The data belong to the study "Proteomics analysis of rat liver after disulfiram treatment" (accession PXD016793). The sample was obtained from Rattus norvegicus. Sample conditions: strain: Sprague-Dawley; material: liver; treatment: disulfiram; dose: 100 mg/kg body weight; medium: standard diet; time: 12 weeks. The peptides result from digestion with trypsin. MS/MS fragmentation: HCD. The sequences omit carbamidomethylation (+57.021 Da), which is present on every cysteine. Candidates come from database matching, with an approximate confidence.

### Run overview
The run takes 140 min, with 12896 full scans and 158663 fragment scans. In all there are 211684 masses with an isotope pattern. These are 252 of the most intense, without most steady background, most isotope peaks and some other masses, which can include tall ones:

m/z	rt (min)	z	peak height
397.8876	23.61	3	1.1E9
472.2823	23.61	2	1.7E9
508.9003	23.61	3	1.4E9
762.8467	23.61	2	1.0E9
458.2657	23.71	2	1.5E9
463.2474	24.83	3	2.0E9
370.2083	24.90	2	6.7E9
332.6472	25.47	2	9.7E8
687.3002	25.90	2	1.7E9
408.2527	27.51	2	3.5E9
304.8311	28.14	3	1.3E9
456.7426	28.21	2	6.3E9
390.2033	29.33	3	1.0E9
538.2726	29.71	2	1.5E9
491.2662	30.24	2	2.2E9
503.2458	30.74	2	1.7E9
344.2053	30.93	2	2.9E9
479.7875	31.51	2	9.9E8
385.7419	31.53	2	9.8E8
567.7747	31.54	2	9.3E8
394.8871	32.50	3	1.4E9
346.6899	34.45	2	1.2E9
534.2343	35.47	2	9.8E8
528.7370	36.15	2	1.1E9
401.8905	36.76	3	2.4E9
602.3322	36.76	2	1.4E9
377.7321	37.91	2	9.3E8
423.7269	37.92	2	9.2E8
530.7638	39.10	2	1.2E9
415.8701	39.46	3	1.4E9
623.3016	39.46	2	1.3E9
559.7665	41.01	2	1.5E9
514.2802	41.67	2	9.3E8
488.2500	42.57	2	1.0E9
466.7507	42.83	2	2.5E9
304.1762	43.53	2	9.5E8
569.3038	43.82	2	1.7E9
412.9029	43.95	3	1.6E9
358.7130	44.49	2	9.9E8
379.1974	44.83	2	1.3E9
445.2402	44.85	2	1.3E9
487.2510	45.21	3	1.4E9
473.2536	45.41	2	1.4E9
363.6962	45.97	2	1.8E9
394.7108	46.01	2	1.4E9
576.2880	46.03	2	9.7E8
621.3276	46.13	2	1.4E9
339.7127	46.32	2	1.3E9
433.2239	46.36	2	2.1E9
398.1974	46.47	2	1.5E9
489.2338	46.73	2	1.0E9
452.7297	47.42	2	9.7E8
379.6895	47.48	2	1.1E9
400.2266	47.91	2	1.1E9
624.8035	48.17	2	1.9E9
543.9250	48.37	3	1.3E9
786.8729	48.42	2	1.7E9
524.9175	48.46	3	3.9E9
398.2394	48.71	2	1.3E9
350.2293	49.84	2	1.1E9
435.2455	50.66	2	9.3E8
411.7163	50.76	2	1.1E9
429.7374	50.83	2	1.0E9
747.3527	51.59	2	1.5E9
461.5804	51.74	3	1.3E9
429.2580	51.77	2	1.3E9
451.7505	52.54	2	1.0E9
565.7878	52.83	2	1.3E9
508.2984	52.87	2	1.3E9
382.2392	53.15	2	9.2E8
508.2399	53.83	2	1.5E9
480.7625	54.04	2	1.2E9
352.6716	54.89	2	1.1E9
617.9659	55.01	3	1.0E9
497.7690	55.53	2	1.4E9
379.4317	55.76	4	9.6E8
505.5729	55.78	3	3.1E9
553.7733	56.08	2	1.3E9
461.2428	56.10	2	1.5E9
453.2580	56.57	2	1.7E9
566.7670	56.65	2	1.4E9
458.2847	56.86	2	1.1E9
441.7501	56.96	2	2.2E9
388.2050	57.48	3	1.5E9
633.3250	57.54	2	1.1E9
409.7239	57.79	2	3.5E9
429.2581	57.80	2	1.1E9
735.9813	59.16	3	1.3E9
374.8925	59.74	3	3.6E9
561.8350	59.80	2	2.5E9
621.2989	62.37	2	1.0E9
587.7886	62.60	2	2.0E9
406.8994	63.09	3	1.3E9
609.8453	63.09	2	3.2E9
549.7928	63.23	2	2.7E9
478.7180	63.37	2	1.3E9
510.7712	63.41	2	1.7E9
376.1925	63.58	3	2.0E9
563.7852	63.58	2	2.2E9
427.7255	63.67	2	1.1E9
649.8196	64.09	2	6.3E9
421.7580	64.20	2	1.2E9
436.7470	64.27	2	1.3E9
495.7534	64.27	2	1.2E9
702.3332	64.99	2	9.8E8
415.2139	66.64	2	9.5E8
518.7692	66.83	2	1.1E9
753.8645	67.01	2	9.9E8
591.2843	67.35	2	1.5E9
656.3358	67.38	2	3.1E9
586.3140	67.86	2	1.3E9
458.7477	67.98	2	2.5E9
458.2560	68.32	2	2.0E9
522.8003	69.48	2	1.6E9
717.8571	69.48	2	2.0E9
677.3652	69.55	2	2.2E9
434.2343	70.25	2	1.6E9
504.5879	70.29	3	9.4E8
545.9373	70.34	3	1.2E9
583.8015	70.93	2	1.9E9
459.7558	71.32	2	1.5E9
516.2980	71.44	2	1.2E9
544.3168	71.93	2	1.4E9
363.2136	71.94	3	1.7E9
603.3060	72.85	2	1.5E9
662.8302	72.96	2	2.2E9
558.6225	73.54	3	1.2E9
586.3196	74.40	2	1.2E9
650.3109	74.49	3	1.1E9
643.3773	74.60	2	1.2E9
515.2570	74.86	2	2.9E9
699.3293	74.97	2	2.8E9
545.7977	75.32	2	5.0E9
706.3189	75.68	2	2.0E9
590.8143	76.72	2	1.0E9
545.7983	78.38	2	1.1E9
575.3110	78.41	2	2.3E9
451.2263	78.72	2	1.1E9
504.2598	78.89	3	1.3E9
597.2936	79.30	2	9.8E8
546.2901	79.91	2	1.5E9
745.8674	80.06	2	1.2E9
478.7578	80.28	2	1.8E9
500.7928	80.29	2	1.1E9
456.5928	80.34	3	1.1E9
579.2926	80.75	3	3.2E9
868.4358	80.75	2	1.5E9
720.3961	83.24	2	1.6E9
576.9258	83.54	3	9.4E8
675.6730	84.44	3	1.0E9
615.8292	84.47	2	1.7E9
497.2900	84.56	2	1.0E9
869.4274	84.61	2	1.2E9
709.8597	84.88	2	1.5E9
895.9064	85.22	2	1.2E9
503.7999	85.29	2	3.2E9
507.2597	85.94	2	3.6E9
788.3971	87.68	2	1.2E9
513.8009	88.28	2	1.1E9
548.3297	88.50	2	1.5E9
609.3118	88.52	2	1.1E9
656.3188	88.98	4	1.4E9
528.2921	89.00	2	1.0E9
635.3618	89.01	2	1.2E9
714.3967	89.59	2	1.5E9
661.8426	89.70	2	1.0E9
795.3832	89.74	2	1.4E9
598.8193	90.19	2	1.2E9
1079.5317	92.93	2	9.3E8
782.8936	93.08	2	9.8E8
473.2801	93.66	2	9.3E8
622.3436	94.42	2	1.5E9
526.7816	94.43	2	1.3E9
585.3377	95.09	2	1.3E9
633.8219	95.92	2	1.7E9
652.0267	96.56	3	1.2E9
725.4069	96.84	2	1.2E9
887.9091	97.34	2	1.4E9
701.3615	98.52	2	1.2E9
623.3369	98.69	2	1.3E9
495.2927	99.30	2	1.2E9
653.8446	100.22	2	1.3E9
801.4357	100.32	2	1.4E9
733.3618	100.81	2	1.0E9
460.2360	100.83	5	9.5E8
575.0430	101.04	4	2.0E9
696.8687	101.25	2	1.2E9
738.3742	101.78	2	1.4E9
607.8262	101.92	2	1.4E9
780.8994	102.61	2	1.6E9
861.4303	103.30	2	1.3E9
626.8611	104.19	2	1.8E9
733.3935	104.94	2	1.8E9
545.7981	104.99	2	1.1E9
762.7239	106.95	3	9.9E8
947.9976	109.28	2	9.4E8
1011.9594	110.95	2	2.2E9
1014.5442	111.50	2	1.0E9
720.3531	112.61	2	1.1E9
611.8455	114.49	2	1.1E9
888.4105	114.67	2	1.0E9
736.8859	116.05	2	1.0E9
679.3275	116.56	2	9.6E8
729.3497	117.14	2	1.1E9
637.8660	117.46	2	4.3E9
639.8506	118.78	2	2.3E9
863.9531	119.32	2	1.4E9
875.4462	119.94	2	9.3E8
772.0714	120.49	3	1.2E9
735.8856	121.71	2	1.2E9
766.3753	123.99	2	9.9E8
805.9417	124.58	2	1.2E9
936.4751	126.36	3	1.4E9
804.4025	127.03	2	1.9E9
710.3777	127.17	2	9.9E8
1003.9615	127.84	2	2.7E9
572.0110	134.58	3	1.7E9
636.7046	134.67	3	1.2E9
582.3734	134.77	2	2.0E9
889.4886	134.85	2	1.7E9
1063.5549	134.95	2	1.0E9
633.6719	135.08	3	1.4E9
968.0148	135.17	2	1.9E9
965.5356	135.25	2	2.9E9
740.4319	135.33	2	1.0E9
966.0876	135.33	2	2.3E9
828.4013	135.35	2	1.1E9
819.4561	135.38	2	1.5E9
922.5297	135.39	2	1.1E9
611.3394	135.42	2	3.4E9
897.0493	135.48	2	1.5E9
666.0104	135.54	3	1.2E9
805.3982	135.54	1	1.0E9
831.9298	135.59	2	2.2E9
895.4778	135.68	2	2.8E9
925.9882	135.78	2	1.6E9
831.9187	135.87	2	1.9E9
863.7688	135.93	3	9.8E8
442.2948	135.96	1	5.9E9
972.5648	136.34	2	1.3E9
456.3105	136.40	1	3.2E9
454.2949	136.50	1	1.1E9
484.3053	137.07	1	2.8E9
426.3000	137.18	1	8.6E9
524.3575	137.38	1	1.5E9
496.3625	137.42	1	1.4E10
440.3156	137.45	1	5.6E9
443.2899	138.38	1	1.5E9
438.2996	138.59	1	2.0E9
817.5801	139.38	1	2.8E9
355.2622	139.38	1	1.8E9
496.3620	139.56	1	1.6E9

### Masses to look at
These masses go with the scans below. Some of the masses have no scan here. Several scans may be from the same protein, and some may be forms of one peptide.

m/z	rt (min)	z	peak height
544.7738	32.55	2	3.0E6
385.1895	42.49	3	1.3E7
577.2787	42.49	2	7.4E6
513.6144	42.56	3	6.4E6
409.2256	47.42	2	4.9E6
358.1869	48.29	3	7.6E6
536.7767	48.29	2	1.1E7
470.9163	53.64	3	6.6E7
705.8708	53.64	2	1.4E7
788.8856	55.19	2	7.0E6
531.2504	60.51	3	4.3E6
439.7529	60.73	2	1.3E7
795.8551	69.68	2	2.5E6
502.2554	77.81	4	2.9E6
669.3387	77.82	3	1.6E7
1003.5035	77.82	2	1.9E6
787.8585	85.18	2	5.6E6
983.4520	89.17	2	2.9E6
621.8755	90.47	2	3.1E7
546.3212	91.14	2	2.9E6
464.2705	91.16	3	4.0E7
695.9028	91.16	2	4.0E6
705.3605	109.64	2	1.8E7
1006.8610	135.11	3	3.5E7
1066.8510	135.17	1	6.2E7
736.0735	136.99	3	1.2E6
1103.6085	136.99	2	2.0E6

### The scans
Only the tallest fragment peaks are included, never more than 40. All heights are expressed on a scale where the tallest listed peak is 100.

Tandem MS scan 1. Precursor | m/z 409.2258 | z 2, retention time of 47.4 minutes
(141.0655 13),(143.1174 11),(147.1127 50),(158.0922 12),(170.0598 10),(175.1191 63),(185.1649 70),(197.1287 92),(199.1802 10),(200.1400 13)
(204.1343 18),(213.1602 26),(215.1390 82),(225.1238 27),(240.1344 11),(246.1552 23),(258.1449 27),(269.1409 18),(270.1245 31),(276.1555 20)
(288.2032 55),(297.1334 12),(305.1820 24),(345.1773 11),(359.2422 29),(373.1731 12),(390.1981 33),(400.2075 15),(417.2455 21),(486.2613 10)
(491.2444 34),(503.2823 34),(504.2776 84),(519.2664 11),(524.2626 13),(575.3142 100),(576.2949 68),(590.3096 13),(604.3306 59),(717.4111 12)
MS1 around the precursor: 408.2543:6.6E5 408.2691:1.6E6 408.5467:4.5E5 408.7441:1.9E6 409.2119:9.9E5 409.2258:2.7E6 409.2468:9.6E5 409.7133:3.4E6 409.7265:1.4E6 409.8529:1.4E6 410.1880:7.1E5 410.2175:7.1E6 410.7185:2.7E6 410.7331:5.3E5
Proposed peptides:
#1 ELASELR, 99%
From: Thrombospondin-1 (Thbs1, A0A0G2JV24)
Ion assignments:
158.0922 → y1-17
175.1191 → y1
215.1390 → a2
225.1238 → b2-18
288.2032 → y2
417.2455 → y3
504.2776 → y4
575.3142 → y5
Looks chimeric with: VLLGETGK (2+), giving y1 147.1127, y2 204.1343, b2 213.1602, y3 305.1820, y5 491.2444, y6 604.3306, y7 717.4111

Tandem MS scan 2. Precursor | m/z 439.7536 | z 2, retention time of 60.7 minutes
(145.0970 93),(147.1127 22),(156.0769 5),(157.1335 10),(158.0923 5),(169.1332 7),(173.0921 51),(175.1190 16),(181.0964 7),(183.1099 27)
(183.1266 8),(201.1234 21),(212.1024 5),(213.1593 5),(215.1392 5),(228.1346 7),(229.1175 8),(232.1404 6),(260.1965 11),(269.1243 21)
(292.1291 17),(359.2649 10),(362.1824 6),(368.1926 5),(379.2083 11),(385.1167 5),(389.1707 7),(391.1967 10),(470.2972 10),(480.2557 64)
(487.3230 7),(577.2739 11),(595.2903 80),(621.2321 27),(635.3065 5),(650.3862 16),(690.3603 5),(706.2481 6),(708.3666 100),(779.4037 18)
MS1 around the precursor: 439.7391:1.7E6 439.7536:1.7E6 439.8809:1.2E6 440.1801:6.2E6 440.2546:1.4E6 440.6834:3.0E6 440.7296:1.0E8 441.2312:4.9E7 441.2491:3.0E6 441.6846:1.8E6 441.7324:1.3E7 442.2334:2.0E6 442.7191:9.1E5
Proposed peptides:
#1 EVYQVLK, 90%
From: Arsenite methyltransferase (As3mt, Q8VHT6)
Ion assignments:
147.1127 → y1
201.1234 → a2
229.1175 → b2
260.1965 → y2
359.2649 → y3
470.2972 → y4-17
487.3230 → y4
650.3862 → y5

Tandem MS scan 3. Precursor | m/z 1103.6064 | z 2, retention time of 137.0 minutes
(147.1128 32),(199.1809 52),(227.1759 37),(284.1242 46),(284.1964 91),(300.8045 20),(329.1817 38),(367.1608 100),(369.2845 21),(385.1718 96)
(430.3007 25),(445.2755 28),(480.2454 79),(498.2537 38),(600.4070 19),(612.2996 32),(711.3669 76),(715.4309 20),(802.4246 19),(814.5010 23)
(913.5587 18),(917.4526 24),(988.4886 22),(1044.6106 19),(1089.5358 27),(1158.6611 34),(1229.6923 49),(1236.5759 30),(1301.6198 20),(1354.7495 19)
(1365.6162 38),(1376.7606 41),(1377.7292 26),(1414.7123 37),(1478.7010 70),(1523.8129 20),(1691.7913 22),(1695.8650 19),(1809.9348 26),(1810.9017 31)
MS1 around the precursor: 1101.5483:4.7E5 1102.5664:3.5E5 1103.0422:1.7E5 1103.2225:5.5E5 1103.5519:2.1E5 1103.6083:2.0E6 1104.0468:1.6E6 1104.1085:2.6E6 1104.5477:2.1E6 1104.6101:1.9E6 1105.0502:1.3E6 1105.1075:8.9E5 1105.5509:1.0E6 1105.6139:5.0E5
Proposed peptides:
#1 IIGINGDFFANMVVDAVLAVK, 99%
From: T-complex protein 1 subunit alpha (Tcp1, P28480)
Ion assignments:
147.1128 → y1
199.1809 → a2
227.1759 → b2
284.1964 → b3
430.3007 → y4
600.4070 → y6
715.4309 → y7
814.5010 → y8
913.5587 → y9
1044.6106 → y10
1158.6611 → y11
1229.6923 → y12
1376.7606 → y13
1523.8129 → y14
1695.8650 → y16
1809.9348 → y17

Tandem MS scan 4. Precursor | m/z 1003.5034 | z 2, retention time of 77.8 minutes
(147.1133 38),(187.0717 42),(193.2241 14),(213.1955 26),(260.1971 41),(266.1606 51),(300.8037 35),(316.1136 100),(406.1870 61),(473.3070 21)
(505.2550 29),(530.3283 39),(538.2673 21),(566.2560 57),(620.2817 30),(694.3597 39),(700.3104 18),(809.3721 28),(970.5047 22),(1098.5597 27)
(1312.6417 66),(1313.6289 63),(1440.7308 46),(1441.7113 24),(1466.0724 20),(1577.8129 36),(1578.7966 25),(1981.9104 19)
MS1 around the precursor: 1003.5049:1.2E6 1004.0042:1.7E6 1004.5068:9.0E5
Proposed peptides:
#1 DAEIHKDVQNYYGNVLK, 99%
From: Arsenite methyltransferase (As3mt, Q8VHT6)
Ion assignments:
147.1133 → y1
187.0717 → b2
260.1971 → y2
266.1606 → int. HK
316.1136 → b3
473.3070 → y4
530.3283 → y5
566.2560 → b5
694.3597 → b6
809.3721 → b7
970.5047 → y8
1098.5597 → y9
1312.6417 → y11
1313.6289 → b11
1440.7308 → y12
1577.8129 → y13

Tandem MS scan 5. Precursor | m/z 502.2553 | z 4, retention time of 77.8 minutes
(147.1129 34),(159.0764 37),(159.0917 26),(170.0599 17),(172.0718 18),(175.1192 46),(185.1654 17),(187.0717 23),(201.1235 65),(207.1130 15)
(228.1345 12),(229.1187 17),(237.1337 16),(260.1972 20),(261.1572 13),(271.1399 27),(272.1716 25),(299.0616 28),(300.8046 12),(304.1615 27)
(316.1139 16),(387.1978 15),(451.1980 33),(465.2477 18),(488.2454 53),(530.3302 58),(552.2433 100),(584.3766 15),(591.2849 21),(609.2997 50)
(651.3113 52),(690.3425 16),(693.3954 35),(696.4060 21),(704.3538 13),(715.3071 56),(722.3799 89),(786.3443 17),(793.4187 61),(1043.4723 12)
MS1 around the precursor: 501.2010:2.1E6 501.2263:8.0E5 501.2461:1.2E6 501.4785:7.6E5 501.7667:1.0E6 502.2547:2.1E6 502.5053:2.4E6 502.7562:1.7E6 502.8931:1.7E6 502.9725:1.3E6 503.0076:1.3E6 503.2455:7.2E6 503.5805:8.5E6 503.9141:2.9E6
The same neutral mass as scan 4, at another charge and at about the same time. Recurring here: scan 4's b2, b3, y1, y2 and y5.
Proposed peptides:
#1 DAEIHKDVQNYYGNVLK, 90%
From: Arsenite methyltransferase (As3mt, Q8VHT6)
Ion assignments:
147.1129 → y1
159.0764 → a2
187.0717 → b2
260.1972 → y2
316.1139 → b3
530.3302 → y5
693.3954 → y6
Looks chimeric with: DIVHSGLAYTM(+15.99)ER (3+), giving y1 175.1192, b2 229.1187, y2 304.1615, y3 451.1980, b4 465.2477, y4 552.2433, b6 609.2997, y5 715.3071, b7 722.3799, y6 786.3443, b8 793.4187

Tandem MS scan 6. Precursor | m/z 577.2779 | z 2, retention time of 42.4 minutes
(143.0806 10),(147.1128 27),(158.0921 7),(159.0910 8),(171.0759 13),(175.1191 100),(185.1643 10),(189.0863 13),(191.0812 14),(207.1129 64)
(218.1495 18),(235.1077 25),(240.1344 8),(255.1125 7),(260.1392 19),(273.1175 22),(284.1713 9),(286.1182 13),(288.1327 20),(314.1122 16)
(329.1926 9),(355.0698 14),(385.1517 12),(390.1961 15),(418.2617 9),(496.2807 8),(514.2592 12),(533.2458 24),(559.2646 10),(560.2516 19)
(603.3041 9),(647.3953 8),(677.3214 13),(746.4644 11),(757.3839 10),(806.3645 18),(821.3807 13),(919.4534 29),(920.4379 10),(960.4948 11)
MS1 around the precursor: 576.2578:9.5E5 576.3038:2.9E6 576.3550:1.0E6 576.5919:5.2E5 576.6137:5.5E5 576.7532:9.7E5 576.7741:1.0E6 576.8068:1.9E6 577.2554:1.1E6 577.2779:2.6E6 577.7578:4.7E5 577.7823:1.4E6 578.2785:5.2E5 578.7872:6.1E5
Proposed peptides:
#1 AYLEYHTEK, 99%
From: Arsenite methyltransferase (As3mt, Q8VHT6)
Ion assignments:
147.1128 → y1
207.1129 → a2
235.1077 → b2
514.2592 → y4
533.2458 → y8-17^2
677.3214 → y5
806.3645 → y6
919.4534 → y7

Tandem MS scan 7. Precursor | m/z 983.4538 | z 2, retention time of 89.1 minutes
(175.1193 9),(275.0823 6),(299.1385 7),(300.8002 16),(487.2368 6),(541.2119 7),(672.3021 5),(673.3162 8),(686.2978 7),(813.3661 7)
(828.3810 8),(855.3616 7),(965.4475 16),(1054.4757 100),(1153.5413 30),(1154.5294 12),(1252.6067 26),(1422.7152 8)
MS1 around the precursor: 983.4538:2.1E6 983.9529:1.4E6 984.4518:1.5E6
Proposed peptides:
#1 YYGCGLVVPEHLENCR, 90%
From: Arsenite methyltransferase (As3mt, Q8VHT6)
Ion assignments:
175.1193 → y1
275.0823 → int. NC
299.1385 → a2
673.3162 → y5-18
813.3661 → b7
828.3810 → y6
1054.4757 → y8
1153.5413 → y9
1252.6067 → y10
1422.7152 → y12

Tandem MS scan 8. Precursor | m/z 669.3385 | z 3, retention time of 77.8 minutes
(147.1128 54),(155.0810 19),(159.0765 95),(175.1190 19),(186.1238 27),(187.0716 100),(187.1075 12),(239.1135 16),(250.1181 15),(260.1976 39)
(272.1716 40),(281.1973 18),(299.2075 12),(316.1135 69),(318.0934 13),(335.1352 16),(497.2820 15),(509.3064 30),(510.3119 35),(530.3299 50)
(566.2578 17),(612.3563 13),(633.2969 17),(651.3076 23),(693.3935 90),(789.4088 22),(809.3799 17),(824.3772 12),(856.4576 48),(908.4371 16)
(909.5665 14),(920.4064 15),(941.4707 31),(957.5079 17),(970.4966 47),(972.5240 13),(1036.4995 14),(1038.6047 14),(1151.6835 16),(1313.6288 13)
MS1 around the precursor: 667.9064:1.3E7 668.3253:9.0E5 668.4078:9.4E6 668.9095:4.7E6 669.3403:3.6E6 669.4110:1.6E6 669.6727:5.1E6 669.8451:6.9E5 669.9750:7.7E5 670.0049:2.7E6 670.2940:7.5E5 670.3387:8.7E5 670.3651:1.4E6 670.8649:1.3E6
The same neutral mass as scan 4, at another charge and at about the same time. Recurring here: scan 4's b2, b3, b5, b7, y1, y2, y5 and y8.
Proposed peptides:
#1 DAEIHKDVQNYYGNVLK, 99%
From: Arsenite methyltransferase (As3mt, Q8VHT6)
Ion assignments:
147.1128 → y1
159.0765 → a2
187.0716 → b2
260.1976 → y2
316.1135 → b3
335.1352 → int. YGN
530.3299 → y5
566.2578 → b5
693.3935 → y6
789.4088 → y13^2
809.3799 → b7
824.3772 → b14^2
856.4576 → y7
970.4966 → y8
1036.4995 → b9

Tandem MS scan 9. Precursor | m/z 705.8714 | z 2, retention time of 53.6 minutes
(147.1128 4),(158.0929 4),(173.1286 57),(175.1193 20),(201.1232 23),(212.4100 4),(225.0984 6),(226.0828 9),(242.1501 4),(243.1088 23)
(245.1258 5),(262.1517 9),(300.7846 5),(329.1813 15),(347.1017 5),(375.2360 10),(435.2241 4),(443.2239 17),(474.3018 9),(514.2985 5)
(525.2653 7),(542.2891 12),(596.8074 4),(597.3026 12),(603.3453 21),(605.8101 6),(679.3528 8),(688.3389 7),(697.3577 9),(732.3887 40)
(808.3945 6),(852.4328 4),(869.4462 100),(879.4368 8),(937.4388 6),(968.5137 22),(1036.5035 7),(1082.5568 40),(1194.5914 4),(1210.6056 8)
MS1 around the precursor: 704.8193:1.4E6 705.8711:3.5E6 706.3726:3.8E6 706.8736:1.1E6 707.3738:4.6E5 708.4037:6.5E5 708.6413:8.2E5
Proposed peptides:
#1 SLQNVHEEVISR, 99%
From: Arsenite methyltransferase (As3mt, Q8VHT6)
Ion assignments:
158.0929 → y1-17
173.1286 → a2
175.1193 → y1
201.1232 → b2
242.1501 → int. LQ
243.1088 → int. QN
245.1258 → y2-17
262.1517 → y2
329.1813 → b3
375.2360 → y3
435.2241 → y7^2
443.2239 → b4
474.3018 → y4
514.2985 → a5
525.2653 → b5-17
542.2891 → b5
596.8074 → y10-18^2
597.3026 → y10-17^2
603.3453 → y5
605.8101 → y10^2
679.3528 → b6
697.3577 → precursor-17^2
732.3887 → y6
808.3945 → b7
869.4462 → y7
937.4388 → b8
968.5137 → y8
1036.5035 → b9
1082.5568 → y9
1210.6056 → y10

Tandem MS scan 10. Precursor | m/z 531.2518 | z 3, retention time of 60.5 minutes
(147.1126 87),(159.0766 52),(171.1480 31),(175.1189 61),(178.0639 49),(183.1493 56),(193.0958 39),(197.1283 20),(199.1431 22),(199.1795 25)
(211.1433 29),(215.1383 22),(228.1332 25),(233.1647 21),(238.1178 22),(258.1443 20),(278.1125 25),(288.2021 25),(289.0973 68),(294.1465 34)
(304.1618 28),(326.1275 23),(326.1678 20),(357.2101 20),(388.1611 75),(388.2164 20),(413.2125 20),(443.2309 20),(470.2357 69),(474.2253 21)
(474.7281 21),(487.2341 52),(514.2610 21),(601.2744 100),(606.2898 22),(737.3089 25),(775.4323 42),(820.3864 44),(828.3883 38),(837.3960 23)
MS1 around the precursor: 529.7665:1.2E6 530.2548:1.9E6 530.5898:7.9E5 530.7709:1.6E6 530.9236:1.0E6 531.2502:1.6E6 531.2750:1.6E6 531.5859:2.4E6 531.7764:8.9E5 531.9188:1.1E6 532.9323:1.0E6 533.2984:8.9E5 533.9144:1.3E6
Proposed peptides:
#1 CQVVYNGGIMGHEK, 99%
From: Arsenite methyltransferase (As3mt, Q8VHT6)
Ion assignments:
147.1126 → y1
228.1332 → int. GGI
258.1443 → y2-18
289.0973 → b2
326.1275 → int. MGH
388.1611 → b3
413.2125 → y3
470.2357 → y4
487.2341 → b4
601.2744 → y5
828.3883 → y8

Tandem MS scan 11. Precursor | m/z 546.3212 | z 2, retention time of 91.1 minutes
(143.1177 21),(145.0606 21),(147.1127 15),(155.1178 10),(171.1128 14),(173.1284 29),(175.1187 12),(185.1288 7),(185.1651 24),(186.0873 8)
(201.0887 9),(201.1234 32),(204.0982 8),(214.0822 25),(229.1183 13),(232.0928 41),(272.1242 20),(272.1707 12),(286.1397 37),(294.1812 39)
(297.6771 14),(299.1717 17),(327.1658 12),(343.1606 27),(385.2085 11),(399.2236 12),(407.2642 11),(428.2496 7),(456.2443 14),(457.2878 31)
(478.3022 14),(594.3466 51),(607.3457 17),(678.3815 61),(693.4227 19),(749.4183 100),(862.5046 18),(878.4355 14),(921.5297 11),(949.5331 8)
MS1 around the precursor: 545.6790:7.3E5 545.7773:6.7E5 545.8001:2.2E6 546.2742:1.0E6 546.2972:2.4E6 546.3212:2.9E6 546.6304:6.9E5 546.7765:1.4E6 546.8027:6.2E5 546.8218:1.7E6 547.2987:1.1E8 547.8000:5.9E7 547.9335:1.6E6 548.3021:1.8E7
Proposed peptides:
#1 GLDLVHGKPR, 99%
From: T-complex protein 1 subunit alpha (Tcp1, P28480)
Ion assignments:
143.1177 → a2
171.1128 → b2
175.1187 → y1
272.1707 → y2
286.1397 → b3
297.6771 → y5^2
399.2236 → b4
457.2878 → y4
594.3466 → y5
921.5297 → y8

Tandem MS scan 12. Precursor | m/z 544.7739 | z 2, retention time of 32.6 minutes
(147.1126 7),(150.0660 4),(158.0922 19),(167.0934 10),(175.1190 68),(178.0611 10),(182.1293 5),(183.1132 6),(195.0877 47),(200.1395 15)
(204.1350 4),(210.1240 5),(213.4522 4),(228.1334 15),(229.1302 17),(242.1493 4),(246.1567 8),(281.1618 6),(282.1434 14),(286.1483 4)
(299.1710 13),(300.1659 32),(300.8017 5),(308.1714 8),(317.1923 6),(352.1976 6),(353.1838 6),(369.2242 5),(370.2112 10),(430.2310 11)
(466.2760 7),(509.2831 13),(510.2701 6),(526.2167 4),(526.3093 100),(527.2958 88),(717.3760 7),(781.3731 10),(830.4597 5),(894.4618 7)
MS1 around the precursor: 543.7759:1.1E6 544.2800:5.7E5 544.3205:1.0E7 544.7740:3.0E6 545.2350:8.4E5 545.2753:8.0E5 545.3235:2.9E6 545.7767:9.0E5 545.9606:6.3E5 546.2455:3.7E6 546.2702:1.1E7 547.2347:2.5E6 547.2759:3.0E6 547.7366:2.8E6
Proposed peptides:
#1 GHITGIDM(+15.99)TK, 90%
From: Arsenite methyltransferase (As3mt, Q8VHT6)
Ion assignments:
147.1126 → y1
167.0934 → a2
195.0877 → b2
281.1618 → b6-18^2
308.1714 → b3
717.3760 → y7-64
781.3731 → y7
830.4597 → y8-64
894.4618 → y8

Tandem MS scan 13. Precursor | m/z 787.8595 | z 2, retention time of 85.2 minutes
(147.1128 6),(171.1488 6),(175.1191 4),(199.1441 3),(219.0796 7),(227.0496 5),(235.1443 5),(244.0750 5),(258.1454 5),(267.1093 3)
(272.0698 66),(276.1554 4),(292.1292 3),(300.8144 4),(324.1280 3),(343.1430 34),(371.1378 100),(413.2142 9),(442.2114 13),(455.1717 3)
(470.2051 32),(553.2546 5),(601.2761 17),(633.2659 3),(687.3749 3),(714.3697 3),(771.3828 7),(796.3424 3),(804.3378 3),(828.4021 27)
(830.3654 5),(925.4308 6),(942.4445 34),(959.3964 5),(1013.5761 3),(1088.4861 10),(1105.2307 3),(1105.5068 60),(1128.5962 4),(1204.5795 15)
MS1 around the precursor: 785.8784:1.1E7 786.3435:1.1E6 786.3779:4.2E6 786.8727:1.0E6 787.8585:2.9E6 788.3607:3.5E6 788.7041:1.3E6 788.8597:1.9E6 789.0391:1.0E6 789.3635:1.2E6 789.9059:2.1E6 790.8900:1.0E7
Compared with scan 10, this peptide measures about 17.03 Da lighter. The peaks in common include that scan's y1, y3, y5 and y8. Shifted by that mass: scan 10's b2 to 272.0698, b3 to 371.1378, b4 to 470.2051.
Proposed peptides:
#1 CQ(-17.03)VVYNGGIMGHEK, 75%
From: Arsenite methyltransferase (As3mt, Q8VHT6), if the peptide is right
Ion assignments:
147.1128 → y1
171.1488 → int. VV-28
199.1441 → int. VV
244.0750 → a2
258.1454 → y2-18
267.1093 → int. HE
272.0698 → b2
276.1554 → y2
324.1280 → int. GHE
343.1430 → a3
371.1378 → b3
413.2142 → y3
442.2114 → a4
455.1717 → int. MGHE
470.2051 → b4
553.2546 → y10^2
601.2761 → y5
633.2659 → b5
771.3828 → y7
804.3378 → b7
828.4021 → y8
942.4445 → y9
1088.4861 → y10-17
1105.5068 → y10
1204.5795 → y11

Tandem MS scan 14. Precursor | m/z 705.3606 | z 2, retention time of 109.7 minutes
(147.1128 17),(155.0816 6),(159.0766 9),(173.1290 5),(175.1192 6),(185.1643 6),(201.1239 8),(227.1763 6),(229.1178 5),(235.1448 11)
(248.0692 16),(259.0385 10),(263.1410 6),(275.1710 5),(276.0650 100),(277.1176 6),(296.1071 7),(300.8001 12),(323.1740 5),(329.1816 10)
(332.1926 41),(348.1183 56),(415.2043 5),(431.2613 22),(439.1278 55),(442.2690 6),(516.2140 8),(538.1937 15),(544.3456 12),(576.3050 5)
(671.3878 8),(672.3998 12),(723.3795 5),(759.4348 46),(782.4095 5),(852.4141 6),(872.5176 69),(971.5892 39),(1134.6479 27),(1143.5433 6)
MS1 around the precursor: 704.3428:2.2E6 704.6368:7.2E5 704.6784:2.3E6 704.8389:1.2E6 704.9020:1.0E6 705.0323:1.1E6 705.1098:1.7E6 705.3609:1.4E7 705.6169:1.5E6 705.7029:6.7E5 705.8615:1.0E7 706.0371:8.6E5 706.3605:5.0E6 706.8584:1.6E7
Proposed peptides:
#1 DCYVLSQLVGQK, 99%
From: Arsenite methyltransferase (As3mt, Q8VHT6)
Ion assignments:
147.1128 → y1
173.1290 → int. LS-28
201.1239 → int. LS
235.1448 → int. YV-28
248.0692 → a2
263.1410 → int. YV
275.1710 → y2
276.0650 → b2
329.1816 → int. LSQ
332.1926 → y3
431.2613 → y4
439.1278 → b3
442.2690 → int. LSQL
538.1937 → b4
544.3456 → y5
672.3998 → y6
759.4348 → y7
872.5176 → y8
971.5892 → y9
1134.6479 → y10

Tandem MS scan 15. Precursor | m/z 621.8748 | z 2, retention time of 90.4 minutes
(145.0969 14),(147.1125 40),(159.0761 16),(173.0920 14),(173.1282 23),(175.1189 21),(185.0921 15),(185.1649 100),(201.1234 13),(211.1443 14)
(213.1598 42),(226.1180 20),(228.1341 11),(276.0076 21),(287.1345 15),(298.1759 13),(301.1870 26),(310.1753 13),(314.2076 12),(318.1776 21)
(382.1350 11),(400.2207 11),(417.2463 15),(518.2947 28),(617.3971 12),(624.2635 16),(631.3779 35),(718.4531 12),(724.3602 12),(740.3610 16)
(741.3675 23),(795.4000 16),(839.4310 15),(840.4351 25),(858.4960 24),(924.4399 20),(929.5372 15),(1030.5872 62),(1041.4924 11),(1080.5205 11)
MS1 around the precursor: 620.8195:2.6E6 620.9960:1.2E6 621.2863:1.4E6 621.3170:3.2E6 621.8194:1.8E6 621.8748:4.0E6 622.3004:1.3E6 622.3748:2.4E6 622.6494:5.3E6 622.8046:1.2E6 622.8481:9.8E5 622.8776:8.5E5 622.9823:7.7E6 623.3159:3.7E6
Proposed peptides:
#1 LVTANIITVGNK, 99%
From: Arsenite methyltransferase (As3mt, Q8VHT6)
Ion assignments:
145.0969 → int. TA-28
147.1125 → y1
173.0920 → int. TA
173.1282 → int. VT-28
185.1649 → a2
201.1234 → int. VT
213.1598 → b2
228.1341 → int. NI
287.1345 → int. TAN
314.2076 → b3
318.1776 → y3
400.2207 → y4-17
417.2463 → y4
518.2947 → y5
631.3779 → y6
858.4960 → y8
929.5372 → y9
1030.5872 → y10

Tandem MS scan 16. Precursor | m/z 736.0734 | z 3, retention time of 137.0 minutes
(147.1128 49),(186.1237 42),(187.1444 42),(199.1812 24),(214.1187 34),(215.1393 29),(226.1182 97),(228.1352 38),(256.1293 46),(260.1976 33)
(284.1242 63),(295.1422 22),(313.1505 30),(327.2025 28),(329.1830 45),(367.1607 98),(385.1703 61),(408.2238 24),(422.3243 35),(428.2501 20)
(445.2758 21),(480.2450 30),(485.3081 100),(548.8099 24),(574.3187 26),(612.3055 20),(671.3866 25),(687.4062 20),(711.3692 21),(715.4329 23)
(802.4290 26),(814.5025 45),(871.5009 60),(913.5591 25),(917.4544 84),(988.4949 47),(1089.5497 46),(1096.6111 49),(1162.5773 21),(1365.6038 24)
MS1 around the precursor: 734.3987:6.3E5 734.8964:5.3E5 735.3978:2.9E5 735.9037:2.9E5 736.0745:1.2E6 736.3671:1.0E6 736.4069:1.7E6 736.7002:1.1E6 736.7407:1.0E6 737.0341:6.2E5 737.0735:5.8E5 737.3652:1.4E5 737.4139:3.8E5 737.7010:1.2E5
The same neutral mass as scan 3, in a different charge state and at about the same time. Shared peaks include scan 3's y1, y7, y8 and y9.
Proposed peptides:
#1 IIGINGDFFANMVVDAVLAVK, 90%
From: T-complex protein 1 subunit alpha (Tcp1, P28480)
Ion assignments:
147.1128 → y1
199.1812 → a2
715.4329 → y7
814.5025 → y8
913.5591 → y9
1162.5773 → b11

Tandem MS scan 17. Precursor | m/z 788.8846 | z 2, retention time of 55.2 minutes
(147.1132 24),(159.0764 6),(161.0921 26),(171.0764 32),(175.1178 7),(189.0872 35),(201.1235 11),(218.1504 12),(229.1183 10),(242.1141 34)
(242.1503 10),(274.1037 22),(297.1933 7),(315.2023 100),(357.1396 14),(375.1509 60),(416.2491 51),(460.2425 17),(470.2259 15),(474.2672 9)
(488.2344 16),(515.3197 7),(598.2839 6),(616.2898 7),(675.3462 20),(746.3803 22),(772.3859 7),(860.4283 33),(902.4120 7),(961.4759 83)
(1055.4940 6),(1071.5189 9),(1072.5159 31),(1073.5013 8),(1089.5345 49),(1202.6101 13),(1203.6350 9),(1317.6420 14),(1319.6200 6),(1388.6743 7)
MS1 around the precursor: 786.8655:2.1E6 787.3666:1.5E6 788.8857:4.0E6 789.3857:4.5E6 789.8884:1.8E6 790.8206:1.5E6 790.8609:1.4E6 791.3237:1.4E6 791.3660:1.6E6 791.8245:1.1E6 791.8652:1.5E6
Proposed peptides:
#1 TSADLQTNACVTPAK, 99%
From: Arsenite methyltransferase (As3mt, Q8VHT6)
Ion assignments:
147.1132 → y1
159.0764 → int. SA
161.0921 → a2
171.0764 → b2-18
189.0872 → b2
201.1235 → y2-17
218.1504 → y2
229.1183 → int. DL
242.1141 → b3-18
242.1503 → int. LQ
274.1037 → int. SAD
297.1933 → y3-18
315.2023 → y3
357.1396 → b4-18
375.1509 → b4
416.2491 → y4
460.2425 → a5
470.2259 → b5-18
488.2344 → b5
515.3197 → y5
598.2839 → b6-18
616.2898 → b6
675.3462 → y6
746.3803 → y7
860.4283 → y8
902.4120 → b9
961.4759 → y9
1071.5189 → y10-18
1072.5159 → y10-17
1089.5345 → y10
1202.6101 → y11
1317.6420 → y12
1388.6743 → y13

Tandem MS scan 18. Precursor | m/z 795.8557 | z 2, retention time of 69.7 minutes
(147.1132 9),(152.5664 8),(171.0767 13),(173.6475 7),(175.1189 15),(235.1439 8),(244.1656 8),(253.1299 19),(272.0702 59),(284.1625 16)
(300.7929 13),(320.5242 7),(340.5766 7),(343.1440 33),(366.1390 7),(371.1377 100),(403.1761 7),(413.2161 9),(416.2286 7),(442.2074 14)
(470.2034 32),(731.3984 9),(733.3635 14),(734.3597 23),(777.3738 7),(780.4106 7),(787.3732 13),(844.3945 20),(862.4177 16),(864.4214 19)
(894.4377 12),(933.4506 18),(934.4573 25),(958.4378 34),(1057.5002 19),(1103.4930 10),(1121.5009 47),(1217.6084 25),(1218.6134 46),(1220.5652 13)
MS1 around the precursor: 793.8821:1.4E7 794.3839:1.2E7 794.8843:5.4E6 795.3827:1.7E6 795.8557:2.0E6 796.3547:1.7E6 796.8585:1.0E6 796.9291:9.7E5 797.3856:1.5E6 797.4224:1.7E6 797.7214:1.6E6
Proposed peptides:
#1 CQ(-17.03)VVYNGGIM(+15.99)GHEK, 75%
From: Arsenite methyltransferase (As3mt, Q8VHT6), if the peptide is right
Ion assignments:
147.1132 → y1
272.0702 → b2
343.1440 → a3
371.1377 → b3
413.2161 → y3
442.2074 → a4
470.2034 → b4
787.3732 → y7
844.3945 → y8
894.4377 → y9-64
958.4378 → y9
1057.5002 → y10-64
1103.4930 → y10-18
1121.5009 → y10
1220.5652 → y11

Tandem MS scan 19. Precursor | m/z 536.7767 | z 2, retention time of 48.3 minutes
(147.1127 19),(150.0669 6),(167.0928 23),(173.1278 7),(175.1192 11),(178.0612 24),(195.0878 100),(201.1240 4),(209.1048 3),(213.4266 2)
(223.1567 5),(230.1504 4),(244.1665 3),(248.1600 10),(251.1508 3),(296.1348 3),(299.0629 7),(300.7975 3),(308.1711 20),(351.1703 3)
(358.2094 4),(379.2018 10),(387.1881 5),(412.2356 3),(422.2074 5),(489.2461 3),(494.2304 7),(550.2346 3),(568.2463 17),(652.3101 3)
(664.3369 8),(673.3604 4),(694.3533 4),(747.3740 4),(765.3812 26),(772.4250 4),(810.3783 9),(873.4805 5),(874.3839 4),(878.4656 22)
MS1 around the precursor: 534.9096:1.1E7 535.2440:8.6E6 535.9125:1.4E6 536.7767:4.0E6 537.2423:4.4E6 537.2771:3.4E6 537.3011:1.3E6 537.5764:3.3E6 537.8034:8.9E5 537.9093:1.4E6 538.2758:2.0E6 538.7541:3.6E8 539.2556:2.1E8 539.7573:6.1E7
Relative to scan 12, this peptide measures about 15.99 Da lighter. Recurring here: that scan's b2, b3 and y1. Moved by the same mass: that scan's y7 to 765.3812, y8 to 878.4656.
Proposed peptides:
#1 GHITGIDMTK, 99%
From: Arsenite methyltransferase (As3mt, Q8VHT6)
Ion assignments:
147.1127 → y1
167.0928 → a2
195.0878 → b2
223.1567 → int. HI-28
230.1504 → y2-18
248.1600 → y2
251.1508 → int. HI
308.1711 → b3
379.2018 → y3
387.1881 → int. TGID
494.2304 → y4
664.3369 → y6
694.3533 → b7
747.3740 → y7-18
765.3812 → y7
878.4656 → y8

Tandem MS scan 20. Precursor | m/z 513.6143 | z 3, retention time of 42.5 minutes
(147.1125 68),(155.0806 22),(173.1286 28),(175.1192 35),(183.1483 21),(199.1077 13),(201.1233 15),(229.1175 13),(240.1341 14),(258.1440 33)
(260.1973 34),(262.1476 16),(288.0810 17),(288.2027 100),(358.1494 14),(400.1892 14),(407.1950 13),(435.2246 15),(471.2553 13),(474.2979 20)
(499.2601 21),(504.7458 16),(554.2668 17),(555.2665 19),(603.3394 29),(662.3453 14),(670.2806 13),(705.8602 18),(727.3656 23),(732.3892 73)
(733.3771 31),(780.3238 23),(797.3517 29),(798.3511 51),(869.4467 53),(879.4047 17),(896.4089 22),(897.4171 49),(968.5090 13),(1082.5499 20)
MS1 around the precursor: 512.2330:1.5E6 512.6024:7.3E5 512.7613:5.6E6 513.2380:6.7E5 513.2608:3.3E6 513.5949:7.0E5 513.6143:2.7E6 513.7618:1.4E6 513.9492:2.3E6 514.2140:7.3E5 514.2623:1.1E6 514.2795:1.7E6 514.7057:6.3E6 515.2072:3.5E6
Against scan 9, the neutral mass is about 128.09 Da heavier. Recurring here: that scan's y2, y4, y5, y6, y7, y7^2, y8 and y9.
Proposed peptides:
#1 KSLQNVHEEVISR, 99%
From: Arsenite methyltransferase (As3mt, Q8VHT6)
Ion assignments:
175.1192 → y1
199.1077 → b2-17
262.1476 → y2
435.2246 → y7^2
474.2979 → y4
603.3394 → y5
662.3453 → y11^2
705.8602 → y12^2
732.3892 → y6
869.4467 → y7
968.5090 → y8
1082.5499 → y9

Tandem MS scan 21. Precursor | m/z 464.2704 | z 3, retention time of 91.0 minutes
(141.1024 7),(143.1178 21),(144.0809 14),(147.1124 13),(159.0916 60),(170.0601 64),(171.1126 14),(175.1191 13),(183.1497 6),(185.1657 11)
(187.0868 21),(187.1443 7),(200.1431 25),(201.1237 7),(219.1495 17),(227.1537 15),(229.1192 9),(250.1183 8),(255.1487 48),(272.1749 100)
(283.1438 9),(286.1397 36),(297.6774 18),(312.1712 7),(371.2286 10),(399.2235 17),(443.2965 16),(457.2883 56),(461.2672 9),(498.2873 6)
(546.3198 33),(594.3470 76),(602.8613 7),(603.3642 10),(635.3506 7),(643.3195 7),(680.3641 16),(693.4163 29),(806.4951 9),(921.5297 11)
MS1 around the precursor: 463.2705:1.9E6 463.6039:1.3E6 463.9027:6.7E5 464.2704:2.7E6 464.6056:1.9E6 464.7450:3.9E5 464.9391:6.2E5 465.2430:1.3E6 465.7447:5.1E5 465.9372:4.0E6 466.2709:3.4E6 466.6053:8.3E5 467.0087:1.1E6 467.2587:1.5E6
Compared with scan 11, this peptide measures about 299.16 Da heavier. The two peak together, so the shorter may have broken off the longer in the ion source. Shared peaks include that scan's y1, y2, y4, y5, y5^2 and y8.
Proposed peptides:
#1 WIGLDLVHGKPR, 99%
From: T-complex protein 1 subunit alpha (Tcp1, P28480)
Ion assignments:
143.1178 → int. IG-28
159.0916 → imm. W
171.1126 → int. IG
175.1191 → y1
201.1237 → int. LD-28
229.1192 → int. LD
255.1487 → y2-17
272.1749 → y2
286.1397 → int. GLD
297.6774 → y5^2
399.2235 → int. IGLD
457.2883 → y4
461.2672 → y8^2
546.3198 → y10^2
594.3470 → y5
602.8613 → y11^2
603.3642 → y11^2 isotope
693.4163 → y6
806.4951 → y7
921.5297 → y8

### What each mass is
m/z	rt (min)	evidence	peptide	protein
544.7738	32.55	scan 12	GHITGIDM(+15.99)TK	As3mt
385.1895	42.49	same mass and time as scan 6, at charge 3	AYLEYHTEK	As3mt
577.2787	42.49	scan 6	AYLEYHTEK	As3mt
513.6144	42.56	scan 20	KSLQNVHEEVISR	As3mt
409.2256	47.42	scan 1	ELASELR	Thbs1
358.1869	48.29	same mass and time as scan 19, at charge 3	GHITGIDMTK	As3mt
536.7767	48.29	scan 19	GHITGIDMTK	As3mt
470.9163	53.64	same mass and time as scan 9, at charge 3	SLQNVHEEVISR	As3mt
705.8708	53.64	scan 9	SLQNVHEEVISR	As3mt
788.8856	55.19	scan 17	TSADLQTNACVTPAK	As3mt
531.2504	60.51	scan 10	CQVVYNGGIMGHEK	As3mt
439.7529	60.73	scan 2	EVYQVLK	As3mt
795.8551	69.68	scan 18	CQ(-17.03)VVYNGGIM(+15.99)GHEK (uncertain)	As3mt, if the peptide is right
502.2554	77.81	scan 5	DAEIHKDVQNYYGNVLK	As3mt
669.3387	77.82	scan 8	DAEIHKDVQNYYGNVLK	As3mt
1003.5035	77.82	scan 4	DAEIHKDVQNYYGNVLK	As3mt
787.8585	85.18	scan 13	CQ(-17.03)VVYNGGIMGHEK (uncertain)	As3mt, if the peptide is right
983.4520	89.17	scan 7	YYGCGLVVPEHLENCR	As3mt
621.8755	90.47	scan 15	LVTANIITVGNK	As3mt
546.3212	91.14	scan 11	GLDLVHGKPR	Tcp1
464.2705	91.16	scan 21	WIGLDLVHGKPR	Tcp1
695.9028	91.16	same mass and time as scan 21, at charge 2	WIGLDLVHGKPR	Tcp1
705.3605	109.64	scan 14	DCYVLSQLVGQK	As3mt
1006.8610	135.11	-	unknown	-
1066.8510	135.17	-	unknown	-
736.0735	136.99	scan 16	IIGINGDFFANMVVDAVLAVK	Tcp1
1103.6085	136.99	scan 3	IIGINGDFFANMVVDAVLAVK	Tcp1

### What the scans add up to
- Scans 2, 4, 5, 6, 7, 8, 9, 10, 12, 14, 15, 17, 19 and 20: 11 peptides of Arsenite methyltransferase (As3mt, Q8VHT6). These scans cover residues 6-37, 45-73, 84-105, 113-121, 170-176, 230-241 and 271-284 of its 369 residues. Scans 13 and 18 may belong here too.
- Scans 3, 11, 16 and 21: 3 peptides of T-complex protein 1 subunit alpha (Tcp1, P28480). These scans cover residues 160-180 and 485-496 of its 556 residues.